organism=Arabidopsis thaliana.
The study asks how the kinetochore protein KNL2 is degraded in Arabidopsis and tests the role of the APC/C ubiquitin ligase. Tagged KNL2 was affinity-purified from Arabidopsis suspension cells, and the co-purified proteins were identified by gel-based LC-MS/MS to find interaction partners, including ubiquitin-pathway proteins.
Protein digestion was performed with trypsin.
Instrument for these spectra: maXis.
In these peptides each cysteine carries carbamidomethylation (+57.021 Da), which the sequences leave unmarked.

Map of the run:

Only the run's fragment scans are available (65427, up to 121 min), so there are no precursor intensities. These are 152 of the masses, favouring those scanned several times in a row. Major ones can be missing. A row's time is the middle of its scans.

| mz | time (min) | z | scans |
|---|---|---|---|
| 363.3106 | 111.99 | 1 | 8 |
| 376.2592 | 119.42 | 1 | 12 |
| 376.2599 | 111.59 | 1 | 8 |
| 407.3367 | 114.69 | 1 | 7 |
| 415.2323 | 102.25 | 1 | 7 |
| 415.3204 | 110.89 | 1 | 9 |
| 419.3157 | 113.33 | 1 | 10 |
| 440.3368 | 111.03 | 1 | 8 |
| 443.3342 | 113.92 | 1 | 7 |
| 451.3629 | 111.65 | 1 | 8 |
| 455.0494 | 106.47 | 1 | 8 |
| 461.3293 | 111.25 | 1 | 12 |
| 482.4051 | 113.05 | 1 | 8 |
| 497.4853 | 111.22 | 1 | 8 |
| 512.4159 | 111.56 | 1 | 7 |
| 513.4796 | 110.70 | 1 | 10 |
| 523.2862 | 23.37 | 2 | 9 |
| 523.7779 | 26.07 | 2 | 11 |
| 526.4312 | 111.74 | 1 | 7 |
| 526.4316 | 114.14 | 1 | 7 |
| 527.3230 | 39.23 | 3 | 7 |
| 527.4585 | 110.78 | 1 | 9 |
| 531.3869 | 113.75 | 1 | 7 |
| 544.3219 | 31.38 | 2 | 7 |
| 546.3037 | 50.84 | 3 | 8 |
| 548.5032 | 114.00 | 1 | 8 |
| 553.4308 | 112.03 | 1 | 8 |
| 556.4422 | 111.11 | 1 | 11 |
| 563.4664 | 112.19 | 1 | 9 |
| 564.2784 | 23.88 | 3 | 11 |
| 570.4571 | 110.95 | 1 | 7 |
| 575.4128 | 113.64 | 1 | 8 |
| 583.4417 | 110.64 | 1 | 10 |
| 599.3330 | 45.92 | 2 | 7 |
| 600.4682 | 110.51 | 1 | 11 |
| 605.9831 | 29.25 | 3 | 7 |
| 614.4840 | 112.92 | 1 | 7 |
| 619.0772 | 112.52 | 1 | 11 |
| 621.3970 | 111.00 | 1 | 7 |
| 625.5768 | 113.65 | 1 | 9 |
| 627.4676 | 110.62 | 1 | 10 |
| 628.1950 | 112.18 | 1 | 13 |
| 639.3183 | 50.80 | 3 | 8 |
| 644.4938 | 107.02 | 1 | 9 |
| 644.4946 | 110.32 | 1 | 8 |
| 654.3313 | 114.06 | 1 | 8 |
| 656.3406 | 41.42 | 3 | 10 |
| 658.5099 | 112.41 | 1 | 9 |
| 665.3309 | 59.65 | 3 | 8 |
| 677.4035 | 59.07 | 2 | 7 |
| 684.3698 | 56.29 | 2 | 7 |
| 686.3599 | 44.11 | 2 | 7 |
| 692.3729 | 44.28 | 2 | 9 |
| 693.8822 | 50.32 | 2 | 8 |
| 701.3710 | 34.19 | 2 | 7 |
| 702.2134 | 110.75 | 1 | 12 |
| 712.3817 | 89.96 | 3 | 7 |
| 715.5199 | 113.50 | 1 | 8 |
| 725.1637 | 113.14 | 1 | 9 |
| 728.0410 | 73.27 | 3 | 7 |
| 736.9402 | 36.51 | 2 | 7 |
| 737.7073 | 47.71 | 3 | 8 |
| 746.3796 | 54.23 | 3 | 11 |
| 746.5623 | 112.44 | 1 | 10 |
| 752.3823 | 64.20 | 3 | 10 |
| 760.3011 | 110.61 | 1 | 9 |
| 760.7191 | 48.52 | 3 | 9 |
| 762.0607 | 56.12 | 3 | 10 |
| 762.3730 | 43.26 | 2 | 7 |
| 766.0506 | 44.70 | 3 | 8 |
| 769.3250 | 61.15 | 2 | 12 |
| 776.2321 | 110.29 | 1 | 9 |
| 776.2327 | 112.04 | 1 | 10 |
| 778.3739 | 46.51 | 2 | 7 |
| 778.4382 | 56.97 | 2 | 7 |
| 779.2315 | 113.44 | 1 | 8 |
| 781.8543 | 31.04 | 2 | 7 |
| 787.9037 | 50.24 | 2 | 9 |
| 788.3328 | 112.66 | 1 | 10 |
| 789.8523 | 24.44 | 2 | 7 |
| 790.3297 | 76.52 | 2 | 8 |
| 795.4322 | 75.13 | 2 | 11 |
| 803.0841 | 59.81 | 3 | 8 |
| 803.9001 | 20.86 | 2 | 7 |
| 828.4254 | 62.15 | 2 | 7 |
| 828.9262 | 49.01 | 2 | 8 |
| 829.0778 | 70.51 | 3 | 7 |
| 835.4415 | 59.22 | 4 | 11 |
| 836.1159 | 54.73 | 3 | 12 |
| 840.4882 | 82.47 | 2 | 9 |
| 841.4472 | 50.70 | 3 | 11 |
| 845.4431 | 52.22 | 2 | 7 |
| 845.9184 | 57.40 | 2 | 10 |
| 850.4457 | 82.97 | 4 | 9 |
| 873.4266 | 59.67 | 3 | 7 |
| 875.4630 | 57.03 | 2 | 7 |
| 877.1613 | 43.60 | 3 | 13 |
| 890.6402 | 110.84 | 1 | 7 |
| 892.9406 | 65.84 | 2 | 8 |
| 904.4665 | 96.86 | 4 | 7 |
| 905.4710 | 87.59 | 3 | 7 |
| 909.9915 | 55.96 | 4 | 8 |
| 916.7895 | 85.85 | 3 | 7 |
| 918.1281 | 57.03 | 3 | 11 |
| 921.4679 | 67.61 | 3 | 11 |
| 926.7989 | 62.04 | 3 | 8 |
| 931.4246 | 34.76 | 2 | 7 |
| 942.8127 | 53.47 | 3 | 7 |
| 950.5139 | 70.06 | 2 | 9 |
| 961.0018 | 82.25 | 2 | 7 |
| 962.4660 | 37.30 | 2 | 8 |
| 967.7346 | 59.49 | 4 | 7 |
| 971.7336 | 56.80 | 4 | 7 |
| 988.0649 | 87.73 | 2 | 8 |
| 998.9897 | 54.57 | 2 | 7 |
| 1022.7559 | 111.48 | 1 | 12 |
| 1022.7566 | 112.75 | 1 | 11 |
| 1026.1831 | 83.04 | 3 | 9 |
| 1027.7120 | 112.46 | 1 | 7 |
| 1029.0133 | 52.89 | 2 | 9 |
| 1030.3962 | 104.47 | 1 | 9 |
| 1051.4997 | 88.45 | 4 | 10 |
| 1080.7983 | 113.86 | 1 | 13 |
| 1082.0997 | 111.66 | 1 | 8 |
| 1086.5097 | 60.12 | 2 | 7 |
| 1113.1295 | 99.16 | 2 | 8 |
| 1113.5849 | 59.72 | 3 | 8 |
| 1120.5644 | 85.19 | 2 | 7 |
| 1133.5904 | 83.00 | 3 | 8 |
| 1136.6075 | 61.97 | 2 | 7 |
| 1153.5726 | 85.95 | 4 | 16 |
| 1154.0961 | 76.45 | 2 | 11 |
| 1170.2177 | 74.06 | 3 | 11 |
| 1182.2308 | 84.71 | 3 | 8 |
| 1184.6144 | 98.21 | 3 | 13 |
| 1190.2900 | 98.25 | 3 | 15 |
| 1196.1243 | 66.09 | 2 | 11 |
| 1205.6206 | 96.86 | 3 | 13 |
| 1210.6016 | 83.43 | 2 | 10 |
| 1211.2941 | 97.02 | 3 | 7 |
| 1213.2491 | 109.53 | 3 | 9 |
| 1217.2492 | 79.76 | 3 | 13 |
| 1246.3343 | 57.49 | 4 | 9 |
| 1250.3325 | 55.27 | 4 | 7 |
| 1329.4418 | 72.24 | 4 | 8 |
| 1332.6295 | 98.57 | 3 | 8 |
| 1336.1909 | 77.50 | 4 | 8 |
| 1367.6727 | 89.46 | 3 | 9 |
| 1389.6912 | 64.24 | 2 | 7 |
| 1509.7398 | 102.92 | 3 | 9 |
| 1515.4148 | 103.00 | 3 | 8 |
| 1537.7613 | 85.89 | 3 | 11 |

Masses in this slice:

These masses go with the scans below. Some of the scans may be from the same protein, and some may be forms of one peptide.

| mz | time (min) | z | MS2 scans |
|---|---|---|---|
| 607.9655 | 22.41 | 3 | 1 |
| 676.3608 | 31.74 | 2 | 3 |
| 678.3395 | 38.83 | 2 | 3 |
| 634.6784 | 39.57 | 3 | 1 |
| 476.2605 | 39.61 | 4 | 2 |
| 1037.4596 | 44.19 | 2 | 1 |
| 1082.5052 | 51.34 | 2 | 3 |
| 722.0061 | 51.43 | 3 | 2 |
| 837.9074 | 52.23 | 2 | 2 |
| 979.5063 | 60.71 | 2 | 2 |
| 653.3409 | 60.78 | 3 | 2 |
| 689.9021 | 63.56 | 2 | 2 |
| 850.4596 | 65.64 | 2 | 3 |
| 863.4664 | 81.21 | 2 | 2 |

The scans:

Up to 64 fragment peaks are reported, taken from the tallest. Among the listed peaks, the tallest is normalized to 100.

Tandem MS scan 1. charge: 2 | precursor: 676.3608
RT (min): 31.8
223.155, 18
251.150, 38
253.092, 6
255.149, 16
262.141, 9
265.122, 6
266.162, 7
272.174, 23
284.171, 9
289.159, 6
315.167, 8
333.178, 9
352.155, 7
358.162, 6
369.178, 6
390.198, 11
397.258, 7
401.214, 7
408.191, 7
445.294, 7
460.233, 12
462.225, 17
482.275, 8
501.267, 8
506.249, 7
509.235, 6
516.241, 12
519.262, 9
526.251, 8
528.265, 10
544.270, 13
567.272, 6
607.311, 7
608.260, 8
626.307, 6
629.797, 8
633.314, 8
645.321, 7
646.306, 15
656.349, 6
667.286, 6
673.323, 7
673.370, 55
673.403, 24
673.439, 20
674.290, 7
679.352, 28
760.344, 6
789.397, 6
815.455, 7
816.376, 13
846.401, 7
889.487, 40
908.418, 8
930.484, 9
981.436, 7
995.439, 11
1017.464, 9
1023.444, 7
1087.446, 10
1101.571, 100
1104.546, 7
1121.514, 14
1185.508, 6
Annotation: y10 (1101.571); b6 (673.370); y8 (889.487); b2 (251.150); y6 (679.352); a2 (223.155); b8 (815.455)
Best candidate: HLPDPIAAQAYR
Reliability: probable

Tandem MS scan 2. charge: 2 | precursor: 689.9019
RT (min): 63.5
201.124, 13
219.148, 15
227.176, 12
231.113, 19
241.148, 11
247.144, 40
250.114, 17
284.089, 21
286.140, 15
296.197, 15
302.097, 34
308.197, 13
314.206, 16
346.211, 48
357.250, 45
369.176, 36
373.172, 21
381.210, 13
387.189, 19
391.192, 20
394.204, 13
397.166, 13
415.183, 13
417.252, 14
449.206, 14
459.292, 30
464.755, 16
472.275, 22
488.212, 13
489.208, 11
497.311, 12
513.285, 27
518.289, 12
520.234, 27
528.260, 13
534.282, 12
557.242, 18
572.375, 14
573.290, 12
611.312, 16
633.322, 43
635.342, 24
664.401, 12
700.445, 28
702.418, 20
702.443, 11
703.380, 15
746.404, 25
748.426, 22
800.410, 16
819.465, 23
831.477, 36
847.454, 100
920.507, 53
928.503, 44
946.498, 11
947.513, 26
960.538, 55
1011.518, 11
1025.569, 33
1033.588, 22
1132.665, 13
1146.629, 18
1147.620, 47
Annotation: y8 (920.507); b3 (346.211); y3 (357.250); b2 (247.144); b4 (459.292); y5 (635.342); y7 (819.465); y9 (1033.588); y4 (472.275); y6 (748.426); int VIT (314.206); a2 (219.148); int VIT-H2O (296.197); y10 (1132.665)
Best candidate: VFVITALYDPLK
Reliability: secure

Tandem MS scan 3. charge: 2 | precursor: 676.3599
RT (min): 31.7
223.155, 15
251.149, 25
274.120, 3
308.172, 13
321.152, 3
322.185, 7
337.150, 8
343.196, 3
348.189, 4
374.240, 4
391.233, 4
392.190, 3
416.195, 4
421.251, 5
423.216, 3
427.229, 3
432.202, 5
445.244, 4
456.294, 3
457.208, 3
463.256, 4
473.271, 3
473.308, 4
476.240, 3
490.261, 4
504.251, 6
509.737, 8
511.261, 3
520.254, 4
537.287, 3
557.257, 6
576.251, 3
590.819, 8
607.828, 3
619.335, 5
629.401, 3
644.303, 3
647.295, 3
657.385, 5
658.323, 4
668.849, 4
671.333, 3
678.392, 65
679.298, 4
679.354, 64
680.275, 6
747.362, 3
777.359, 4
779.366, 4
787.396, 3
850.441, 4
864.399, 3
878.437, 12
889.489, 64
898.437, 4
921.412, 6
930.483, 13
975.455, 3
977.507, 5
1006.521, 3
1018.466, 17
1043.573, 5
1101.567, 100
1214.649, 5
Same precursor as scan 1 and at about the same time. Recurring here: scan 1's b2, y6, y8 and y10.
Annotation: y10 (1101.567); y8 (889.489); y6 (679.354); b2 (251.149); a2 (223.155); y11 (1214.649); y4-NH3 (520.254); y8++ (445.244); y3-NH3 (392.190); y11++ (607.828); y2-NH3 (321.152)
Best candidate: HLPDPIAAQAYR
Reliability: probable

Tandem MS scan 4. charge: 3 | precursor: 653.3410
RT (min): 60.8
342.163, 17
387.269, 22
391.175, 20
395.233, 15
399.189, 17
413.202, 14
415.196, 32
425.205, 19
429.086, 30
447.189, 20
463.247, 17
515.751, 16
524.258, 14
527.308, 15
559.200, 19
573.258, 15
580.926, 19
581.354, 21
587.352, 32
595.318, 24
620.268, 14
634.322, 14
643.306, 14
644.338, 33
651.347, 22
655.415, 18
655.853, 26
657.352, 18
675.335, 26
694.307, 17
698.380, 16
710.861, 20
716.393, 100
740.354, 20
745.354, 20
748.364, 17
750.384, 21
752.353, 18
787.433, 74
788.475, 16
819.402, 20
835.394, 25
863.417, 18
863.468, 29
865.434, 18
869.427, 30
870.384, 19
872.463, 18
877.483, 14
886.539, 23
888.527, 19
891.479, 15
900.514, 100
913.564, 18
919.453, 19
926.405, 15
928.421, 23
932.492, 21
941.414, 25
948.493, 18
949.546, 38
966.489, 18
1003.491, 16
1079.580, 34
Annotation: y8 (900.514); y6 (716.393); y7 (787.433); y5 (587.352); b10-H2O (941.414); y3 (387.269); y6-H2O (698.380)
Best candidate: IIGGDDVDSSVLAEAELVR
Reliability: probable

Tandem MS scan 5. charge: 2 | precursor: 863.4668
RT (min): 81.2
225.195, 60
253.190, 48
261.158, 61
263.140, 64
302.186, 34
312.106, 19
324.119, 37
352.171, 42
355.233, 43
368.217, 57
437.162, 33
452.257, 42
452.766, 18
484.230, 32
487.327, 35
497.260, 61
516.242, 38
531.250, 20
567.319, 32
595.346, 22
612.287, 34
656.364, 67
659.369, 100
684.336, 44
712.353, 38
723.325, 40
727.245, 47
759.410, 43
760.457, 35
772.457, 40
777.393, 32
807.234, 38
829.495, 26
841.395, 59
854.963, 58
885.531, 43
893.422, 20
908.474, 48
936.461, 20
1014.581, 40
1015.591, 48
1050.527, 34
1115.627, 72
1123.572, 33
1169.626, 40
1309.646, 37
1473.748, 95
Annotation: y7 (659.369); y14 (1473.748); y11 (1115.627); b4 (497.260); y3 (261.158); a2 (225.195); b7 (841.395); precursor-NH3++ (854.963); b3 (368.217); y10 13C (1015.591); b2 (253.190); y9 (885.531); y8 (772.457); y10 (1014.581); b6 (712.353); y5 (487.327); b9-NH3 (1050.527); b8-H2O (936.461)
Best candidate: [Delta:H(2)C(2)]-LLDENTELLGDIIGGK
Reliability: probable

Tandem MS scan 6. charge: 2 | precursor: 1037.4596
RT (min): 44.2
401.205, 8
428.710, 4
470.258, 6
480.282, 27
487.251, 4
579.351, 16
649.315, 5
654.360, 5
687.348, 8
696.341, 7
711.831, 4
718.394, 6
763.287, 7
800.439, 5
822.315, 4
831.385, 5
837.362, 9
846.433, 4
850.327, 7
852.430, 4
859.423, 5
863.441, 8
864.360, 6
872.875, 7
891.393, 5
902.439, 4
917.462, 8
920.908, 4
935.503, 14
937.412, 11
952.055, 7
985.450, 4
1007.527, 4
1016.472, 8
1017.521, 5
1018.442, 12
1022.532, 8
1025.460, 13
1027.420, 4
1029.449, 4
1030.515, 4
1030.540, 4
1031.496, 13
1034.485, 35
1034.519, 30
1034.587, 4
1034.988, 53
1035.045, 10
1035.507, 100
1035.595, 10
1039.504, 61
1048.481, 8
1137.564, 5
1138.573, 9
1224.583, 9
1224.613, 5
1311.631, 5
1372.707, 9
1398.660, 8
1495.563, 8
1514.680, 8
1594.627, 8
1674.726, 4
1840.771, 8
Annotation: y4 (480.282); y5 (579.351); y8 (935.503); y17++ (937.412); y11 (1224.583); y15++ (837.362); b15 (1594.627); b17 (1840.771); y9 (1022.532); y13 (1398.660); b14 (1495.563); b4 (401.205); y16++ (872.875); b7 (763.287); b8 (850.327); y16-NH3++ (864.360); y12 (1311.631); y10 (1137.564)
Best candidate: SIEACDSSSDSPCVVFVSK
Reliability: secure

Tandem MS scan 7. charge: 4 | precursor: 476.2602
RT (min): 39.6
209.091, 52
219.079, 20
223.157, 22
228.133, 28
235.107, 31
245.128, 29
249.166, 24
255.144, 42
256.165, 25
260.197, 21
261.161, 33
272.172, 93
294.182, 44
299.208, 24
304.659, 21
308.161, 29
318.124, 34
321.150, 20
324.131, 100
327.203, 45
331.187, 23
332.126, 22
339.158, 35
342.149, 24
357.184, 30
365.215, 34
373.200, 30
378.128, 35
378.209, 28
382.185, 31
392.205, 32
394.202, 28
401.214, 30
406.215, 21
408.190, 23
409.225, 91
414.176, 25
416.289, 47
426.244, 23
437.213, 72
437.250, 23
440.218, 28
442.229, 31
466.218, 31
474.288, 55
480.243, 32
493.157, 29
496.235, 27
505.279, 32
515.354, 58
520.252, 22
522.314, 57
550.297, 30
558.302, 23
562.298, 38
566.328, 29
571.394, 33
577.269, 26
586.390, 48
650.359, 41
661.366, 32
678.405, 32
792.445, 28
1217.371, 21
Annotation: int ADH (324.131); y2 (272.172); y3 (409.225); int LADH (437.213); y4 (522.314); int GGVL (327.203); y2-NH3 (255.144); y3-NH3 (392.205); y6 (678.405); y4-NH3 (505.279); y8 (792.445); y6-NH3++ (331.187)
Best candidate: TTLADHLIASSGGGVLHPR
Reliability: probable

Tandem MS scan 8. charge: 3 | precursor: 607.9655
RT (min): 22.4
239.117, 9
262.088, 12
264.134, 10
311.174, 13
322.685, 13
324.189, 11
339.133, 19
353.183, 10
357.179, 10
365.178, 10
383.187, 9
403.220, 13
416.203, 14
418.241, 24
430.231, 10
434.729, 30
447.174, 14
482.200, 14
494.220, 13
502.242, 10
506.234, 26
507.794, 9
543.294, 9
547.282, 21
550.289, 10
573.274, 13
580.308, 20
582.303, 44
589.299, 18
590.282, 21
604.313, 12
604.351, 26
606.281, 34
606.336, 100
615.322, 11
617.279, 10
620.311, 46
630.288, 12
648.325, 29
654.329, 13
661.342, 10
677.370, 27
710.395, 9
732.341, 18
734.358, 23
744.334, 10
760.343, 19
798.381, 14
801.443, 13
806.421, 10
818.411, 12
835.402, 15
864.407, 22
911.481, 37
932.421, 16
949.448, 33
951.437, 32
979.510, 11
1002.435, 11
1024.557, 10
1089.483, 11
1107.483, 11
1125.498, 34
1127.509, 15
Annotation: y10 (1125.498); y8 (951.437); y5 (648.325); y3 (418.241); y7 (864.407); y4 (547.282); b6-H2O (580.308); y6-NH3 (760.343); y14-H2O++ (732.341); int SETE (447.174); y10-H2O (1107.483); b3-NH3 (324.189); int VEAG (357.179)
Best candidate: QLVEAGVSSSSETEKDR
Reliability: probable

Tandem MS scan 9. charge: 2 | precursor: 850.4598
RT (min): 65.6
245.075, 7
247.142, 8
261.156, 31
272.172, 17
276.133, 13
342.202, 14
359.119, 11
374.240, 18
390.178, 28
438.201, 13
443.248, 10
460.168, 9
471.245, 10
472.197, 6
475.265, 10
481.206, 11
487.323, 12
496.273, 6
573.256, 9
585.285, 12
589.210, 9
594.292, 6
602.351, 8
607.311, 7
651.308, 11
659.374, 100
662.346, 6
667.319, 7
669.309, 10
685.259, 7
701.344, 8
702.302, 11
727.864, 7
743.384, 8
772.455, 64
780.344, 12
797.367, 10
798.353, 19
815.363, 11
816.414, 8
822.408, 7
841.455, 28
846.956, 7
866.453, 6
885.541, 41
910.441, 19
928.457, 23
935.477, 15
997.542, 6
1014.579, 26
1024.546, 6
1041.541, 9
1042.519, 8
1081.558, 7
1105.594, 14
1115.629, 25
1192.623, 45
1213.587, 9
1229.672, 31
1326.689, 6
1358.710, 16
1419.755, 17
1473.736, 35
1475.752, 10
Compared with scan 5, this peptide measures about 26.01 Da lighter. Shared peaks include that scan's y3, y5, y7, y8, y9, y10, y11 and y14. Shifted by that mass: scan 5's b3 to 342.202, b4 to 471.245, b7 to 815.363.
Annotation: y7 (659.374); y8 (772.455); y9 (885.541); y14 (1473.736); y12 (1229.672); y3 (261.156); precursor-H2O++ (841.455); y10 (1014.579); y11 (1115.629); b8 (928.457); b7-NH3 (798.353); b8-H2O (910.441); y4 (374.240); y13 (1358.710); b3 (342.202); y5 (487.323); b5 (585.285); b7 (815.363); int DEN (359.119); b6-NH3 (669.309); a4 (443.248); b7-H2O (797.367); b4 (471.245); int DENT (460.168); b11 (1213.587); b9 (1041.541); y6 (602.351); b10-NH3 (1081.558); int DE (245.075); b12 (1326.689); y10-NH3 (997.542)
Best candidate: LLDENTELLGDIIGGK
Reliability: secure

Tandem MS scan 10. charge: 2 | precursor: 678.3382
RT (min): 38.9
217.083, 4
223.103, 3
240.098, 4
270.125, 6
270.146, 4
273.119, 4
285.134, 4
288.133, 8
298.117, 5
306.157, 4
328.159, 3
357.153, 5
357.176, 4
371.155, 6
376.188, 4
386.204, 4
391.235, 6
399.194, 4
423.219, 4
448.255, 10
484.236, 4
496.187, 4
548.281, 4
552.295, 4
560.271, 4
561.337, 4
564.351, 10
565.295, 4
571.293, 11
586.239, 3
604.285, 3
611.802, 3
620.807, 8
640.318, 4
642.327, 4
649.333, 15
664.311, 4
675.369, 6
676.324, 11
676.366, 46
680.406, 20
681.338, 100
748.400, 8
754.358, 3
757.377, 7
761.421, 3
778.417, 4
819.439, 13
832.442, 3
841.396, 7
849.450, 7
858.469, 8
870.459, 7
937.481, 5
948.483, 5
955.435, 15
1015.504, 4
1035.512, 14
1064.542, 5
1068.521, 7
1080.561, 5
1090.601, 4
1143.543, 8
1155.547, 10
Annotation: y8 (955.435); y10 (1155.547); y7 (841.396); y9 (1068.521); y4 (552.295); b3-H2O (270.146); y6 (754.358)
Best candidate: SLSLNSSDYIEK
Reliability: probable
Probable co-eluting peptide: IPSGELWGGNPAR/2 at m/z 677.35, with b5 (484.236); y6 (571.293); y7 (757.377); y8 (870.459); y11 (1143.543)

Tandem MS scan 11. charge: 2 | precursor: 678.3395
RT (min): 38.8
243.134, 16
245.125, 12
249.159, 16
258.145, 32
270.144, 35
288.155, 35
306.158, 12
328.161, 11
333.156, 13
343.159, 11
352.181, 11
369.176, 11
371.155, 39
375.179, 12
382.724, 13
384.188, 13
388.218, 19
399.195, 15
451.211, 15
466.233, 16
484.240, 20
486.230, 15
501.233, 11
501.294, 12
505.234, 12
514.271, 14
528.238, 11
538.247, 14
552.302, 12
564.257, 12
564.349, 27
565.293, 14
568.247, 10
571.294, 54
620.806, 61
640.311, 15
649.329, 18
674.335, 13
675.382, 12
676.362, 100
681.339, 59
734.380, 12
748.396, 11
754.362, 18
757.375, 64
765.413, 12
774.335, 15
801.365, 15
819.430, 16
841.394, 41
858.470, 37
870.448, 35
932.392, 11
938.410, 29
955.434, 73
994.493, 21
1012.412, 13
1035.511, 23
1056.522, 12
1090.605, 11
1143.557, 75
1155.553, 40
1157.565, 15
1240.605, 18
Same precursor as scan 10 and at about the same time. Shared peaks include scan 10's y4, y6, y7, y8 and y10.
Annotation: y8 (955.434); y7 (841.394); y10 (1155.553); b3 (288.155); b3-H2O (270.144); y2-H2O (258.145); y8-NH3 (938.410); y6 (754.362); y4 (552.302)
Best candidate: SLSLNSSDYIEK
Reliability: secure
Probable co-eluting peptide: IPSGELWGGNPAR/2 at m/z 677.35, with b5 (484.240); y5 (514.271); y6 (571.294); y7 (757.375); y10 (1056.522); y11 (1143.557); y12 (1240.605)

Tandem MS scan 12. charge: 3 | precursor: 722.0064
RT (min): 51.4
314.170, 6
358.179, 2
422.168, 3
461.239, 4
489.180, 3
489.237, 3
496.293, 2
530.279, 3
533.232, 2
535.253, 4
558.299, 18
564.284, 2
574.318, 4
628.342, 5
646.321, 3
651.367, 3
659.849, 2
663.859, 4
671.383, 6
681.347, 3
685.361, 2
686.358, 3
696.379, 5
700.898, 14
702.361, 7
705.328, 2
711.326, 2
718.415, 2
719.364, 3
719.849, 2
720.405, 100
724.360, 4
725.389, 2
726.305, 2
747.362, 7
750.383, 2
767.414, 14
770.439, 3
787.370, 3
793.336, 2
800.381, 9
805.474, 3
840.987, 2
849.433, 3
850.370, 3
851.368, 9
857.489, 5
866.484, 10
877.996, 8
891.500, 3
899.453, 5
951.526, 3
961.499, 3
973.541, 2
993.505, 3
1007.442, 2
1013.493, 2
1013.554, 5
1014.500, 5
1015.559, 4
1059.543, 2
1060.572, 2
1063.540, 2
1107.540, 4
Annotation: y5 (558.299); y6 (671.383); y8 (857.489); y4 (461.239); y7 (770.439); b4 (489.180)
Best candidate: TEEEIEEFGDGASVLPNTAR
Reliability: probable

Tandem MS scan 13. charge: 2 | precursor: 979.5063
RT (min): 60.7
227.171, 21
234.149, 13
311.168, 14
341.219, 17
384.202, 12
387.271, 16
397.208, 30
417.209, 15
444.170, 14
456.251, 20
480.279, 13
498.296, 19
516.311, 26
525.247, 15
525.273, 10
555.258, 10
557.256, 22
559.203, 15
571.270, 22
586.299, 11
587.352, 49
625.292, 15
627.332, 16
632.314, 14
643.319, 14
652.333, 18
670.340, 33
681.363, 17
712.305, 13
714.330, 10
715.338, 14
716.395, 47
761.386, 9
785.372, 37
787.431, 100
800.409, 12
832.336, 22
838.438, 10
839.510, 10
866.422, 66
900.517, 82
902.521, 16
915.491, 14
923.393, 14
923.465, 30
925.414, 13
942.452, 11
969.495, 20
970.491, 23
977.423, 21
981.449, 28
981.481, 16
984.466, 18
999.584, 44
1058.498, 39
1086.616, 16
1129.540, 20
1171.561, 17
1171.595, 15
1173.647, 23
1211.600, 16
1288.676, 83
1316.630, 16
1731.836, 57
The same neutral mass as scan 4, in a different charge state and at about the same time. Recurring here: scan 4's y3, y5, y6, y7 and y8.
Annotation: y7 (787.431); y12 (1288.676); y8 (900.517); y17++ (866.422); y17 (1731.836); y5 (587.352); y6 (716.395); y9 (999.584); b11 (1058.498); b8 (785.372); b7 (670.340); y4 (516.311); y11 (1173.647); b6 (571.270); b5 (456.251); b7-H2O (652.333); b4 (341.219); y10 (1086.616); y3 (387.271); b12 (1171.595)
Best candidate: IIGGDDVDSSVLAEAELVR
Reliability: secure

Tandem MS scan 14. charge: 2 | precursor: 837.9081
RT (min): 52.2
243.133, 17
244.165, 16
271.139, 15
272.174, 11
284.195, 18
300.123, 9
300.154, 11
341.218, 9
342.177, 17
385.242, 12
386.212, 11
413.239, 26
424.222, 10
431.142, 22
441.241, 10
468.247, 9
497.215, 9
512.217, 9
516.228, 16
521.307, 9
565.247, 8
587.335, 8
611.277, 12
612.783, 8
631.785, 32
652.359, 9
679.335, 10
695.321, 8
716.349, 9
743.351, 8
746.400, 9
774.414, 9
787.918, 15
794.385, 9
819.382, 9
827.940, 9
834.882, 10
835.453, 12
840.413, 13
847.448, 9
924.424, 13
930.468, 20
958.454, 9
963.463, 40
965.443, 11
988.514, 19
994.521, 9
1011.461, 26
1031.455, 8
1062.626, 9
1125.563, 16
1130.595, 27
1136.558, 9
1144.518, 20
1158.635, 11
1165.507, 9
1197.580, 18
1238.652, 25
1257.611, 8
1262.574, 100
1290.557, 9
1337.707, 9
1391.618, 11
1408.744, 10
Annotation: y12 (1262.574); y9 (963.463); y12++ (631.785); b4 (413.239); b3 (284.195); a4 (385.242); y13 (1391.618)
Best candidate: VAIEPSDPADMSALMK
Reliability: probable

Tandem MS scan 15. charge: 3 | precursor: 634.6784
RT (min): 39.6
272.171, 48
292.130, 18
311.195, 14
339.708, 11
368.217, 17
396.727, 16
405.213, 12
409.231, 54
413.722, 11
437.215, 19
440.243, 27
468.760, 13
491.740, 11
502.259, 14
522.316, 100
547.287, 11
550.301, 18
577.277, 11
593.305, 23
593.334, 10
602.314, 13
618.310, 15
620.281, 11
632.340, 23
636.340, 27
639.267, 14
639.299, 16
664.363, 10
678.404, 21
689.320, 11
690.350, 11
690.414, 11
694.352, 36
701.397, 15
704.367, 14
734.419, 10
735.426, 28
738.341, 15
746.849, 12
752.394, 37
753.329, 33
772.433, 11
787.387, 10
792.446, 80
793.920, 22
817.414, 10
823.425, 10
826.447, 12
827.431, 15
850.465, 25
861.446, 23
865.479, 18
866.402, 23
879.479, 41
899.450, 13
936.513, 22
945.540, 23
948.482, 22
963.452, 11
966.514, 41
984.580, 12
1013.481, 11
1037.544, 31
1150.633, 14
Same neutral mass as scan 7, in a different charge state and at about the same time. Recurring here: that scan's y2, y3, y4, y6 and y8.
Annotation: y4 (522.316); y8 (792.446); y3 (409.231); y2 (272.171); y9 (879.479); y10 (966.514); b7 (752.394); y11 (1037.544); y7 (735.426); y9++ (440.243); y17++ (850.465); b9 (936.513); y16++ (793.920); y6 (678.404); int LADH (437.215); b8 (865.479); y7++ (368.217); y8++ (396.727); y12 (1150.633); y5++ (311.195); b9++ (468.760); y6++ (339.708)
Best candidate: TTLADHLIASSGGGVLHPR
Reliability: secure

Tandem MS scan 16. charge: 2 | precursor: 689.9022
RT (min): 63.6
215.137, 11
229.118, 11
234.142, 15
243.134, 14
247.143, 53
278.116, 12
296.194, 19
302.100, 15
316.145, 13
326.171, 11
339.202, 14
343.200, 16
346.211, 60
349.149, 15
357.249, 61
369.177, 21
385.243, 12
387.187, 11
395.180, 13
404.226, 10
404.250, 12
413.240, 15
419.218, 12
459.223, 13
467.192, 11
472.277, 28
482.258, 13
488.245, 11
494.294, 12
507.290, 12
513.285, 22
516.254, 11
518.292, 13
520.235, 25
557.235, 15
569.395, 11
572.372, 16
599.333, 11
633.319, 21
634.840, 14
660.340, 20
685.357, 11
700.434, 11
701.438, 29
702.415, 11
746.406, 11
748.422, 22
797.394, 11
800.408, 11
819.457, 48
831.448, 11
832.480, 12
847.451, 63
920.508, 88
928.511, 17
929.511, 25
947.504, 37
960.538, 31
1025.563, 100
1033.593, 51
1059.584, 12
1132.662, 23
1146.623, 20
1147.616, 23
The same precursor as scan 2 and at about the same time. Recurring here: that scan's b3, y3, y4, y6, y7, y8, y9 and y10.
Annotation: y8 (920.508); y3 (357.249); b3 (346.211); b2 (247.143); y9 (1033.593); y7 (819.457); y4 (472.277); y10 (1132.662); y6 (748.422); int VITA (385.243); int DPL (326.171)
Best candidate: VFVITALYDPLK
Reliability: secure

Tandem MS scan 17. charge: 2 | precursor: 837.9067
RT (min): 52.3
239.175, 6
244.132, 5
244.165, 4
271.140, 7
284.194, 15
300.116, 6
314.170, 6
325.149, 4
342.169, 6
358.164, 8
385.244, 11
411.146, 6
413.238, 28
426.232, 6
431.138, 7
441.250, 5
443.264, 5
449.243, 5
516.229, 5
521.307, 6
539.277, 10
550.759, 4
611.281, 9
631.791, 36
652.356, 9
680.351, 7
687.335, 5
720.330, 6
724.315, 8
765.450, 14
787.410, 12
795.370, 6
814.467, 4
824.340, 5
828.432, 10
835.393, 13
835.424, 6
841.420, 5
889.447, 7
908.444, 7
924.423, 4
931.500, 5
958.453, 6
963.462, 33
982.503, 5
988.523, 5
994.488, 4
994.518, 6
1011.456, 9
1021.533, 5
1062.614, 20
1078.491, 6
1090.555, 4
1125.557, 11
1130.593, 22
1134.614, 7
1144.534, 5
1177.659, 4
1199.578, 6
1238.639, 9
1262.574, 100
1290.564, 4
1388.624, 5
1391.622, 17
The same precursor as scan 14 and at about the same time. Shared peaks include scan 14's b3, b4, y9, y12, y12++ and y13.
Annotation: y12 (1262.574); y12++ (631.791); y9 (963.462); b4 (413.238); y13 (1391.622); b3 (284.194); a4 (385.244); y6 (680.351); int PSD (300.116); int AIE (314.170); y10 (1078.491); y7 (795.370)
Best candidate: VAIEPSDPADMSALMK
Reliability: probable
Probable co-eluting peptide: VPGNENPSILISFASK/2 at m/z 836.95, with b6 (611.281); y7 (765.450); b9 (908.444); b10 (1021.533); y10 (1062.614); b11 (1134.614)

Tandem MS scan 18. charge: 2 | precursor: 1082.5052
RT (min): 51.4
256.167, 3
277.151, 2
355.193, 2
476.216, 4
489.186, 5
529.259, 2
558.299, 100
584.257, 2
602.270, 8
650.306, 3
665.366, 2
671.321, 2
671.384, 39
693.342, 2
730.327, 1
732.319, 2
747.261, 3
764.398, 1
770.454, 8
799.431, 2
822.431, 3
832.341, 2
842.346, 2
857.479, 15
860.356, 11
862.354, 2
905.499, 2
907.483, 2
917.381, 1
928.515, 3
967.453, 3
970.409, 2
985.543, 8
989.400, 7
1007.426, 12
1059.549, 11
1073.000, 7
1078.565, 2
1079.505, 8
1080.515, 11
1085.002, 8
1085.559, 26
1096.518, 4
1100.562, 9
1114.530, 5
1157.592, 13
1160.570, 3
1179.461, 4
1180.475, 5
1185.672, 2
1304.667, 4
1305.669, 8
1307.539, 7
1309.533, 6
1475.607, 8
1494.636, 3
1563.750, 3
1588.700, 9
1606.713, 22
Same neutral mass as scan 12, at another charge and at about the same time. The peaks in common include that scan's b4, y5, y6, y7 and y8.
Annotation: y5 (558.299); y6 (671.384); b15 (1606.713); y8 (857.479); y12 (1157.592); b8 (1007.426); b7 (860.356); b15-H2O (1588.700); y11 (1100.562); b14-H2O (1475.607); y10 (985.543); b5 (602.270); y7 (770.454); b8-H2O (989.400); b12 (1307.539); b4 (489.186); y13 (1304.667); b10 (1179.461); y9 (928.515); y18++ (967.453); b5-H2O (584.257); b7-H2O (842.346)
Best candidate: TEEEIEEFGDGASVLPNTAR
Reliability: secure

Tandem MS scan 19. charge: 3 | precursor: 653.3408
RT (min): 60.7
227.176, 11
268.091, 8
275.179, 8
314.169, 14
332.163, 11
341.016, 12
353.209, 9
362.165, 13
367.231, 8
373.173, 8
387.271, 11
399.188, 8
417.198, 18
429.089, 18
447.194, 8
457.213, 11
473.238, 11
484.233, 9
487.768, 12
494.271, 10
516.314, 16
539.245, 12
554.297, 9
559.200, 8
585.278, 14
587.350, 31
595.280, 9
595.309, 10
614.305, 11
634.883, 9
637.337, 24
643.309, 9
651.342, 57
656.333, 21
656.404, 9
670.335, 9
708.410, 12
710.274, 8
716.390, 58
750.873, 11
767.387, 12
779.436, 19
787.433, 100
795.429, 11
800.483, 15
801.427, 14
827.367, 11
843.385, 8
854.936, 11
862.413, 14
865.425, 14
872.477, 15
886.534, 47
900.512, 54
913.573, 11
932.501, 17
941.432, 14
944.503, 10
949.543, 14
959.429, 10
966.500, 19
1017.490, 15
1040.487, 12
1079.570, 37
Same precursor as scan 4 and at about the same time. Recurring here: scan 4's y3, y5, y6, y7 and y8.
Annotation: y7 (787.433); y6 (716.390); y8 (900.512); y5 (587.350); y4 (516.314); int LAE (314.169); b11-H2O (1040.487); y3 (387.271); b2 (227.176); b10 (959.429); b7 (670.335)
Best candidate: IIGGDDVDSSVLAEAELVR
Reliability: secure

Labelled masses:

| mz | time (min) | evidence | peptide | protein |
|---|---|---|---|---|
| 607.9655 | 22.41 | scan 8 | QLVEAGVSSSSETEKDR | Elongation factor-like 1 (A0A654F9U8) |
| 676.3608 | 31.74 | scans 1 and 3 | HLPDPIAAQAYR | Elongation factor-like 1 (A0A654F9U8) |
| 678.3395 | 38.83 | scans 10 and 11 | SLSLNSSDYIEK | Elongation factor-like 1 (A0A654F9U8) |
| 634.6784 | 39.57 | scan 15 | TTLADHLIASSGGGVLHPR | Elongation factor-like 1 (A0A654F9U8) |
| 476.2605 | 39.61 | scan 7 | TTLADHLIASSGGGVLHPR | Elongation factor-like 1 (A0A654F9U8) |
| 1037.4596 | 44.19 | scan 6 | SIEACDSSSDSPCVVFVSK | Elongation factor-like 1 (A0A654F9U8) |
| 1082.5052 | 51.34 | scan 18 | TEEEIEEFGDGASVLPNTAR | Elongation factor-like 1 (A0A654F9U8) |
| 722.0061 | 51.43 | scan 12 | TEEEIEEFGDGASVLPNTAR | Elongation factor-like 1 (A0A654F9U8) |
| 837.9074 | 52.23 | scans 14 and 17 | VAIEPSDPADMSALMK | Elongation factor-like 1 (A0A654F9U8) |
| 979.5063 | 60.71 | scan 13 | IIGGDDVDSSVLAEAELVR | Elongation factor-like 1 (A0A654F9U8) |
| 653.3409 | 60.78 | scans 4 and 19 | IIGGDDVDSSVLAEAELVR | Elongation factor-like 1 (A0A654F9U8) |
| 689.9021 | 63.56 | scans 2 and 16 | VFVITALYDPLK | Elongation factor-like 1 (A0A654F9U8) |
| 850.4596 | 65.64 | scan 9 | LLDENTELLGDIIGGK | Elongation factor-like 1 (A0A654F9U8) |
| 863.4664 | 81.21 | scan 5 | [Delta:H(2)C(2)]-LLDENTELLGDIIGGK | Elongation factor-like 1 (A0A654F9U8) |

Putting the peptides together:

- Scans 1, 2, 3, 4, 5, 6, 7, 8, 9, 10, 11, 12, 13, 14, 15, 16, 17, 18 and 19: 10 peptides of Elongation factor-like 1 (At3g22980, A0A654F9U8). These scans cover residues 23-41, 346-357, 367-385, 387-405, 457-468, 541-556, 630-641, 664-679, 707-723 and 964-983 of its 1015 residues.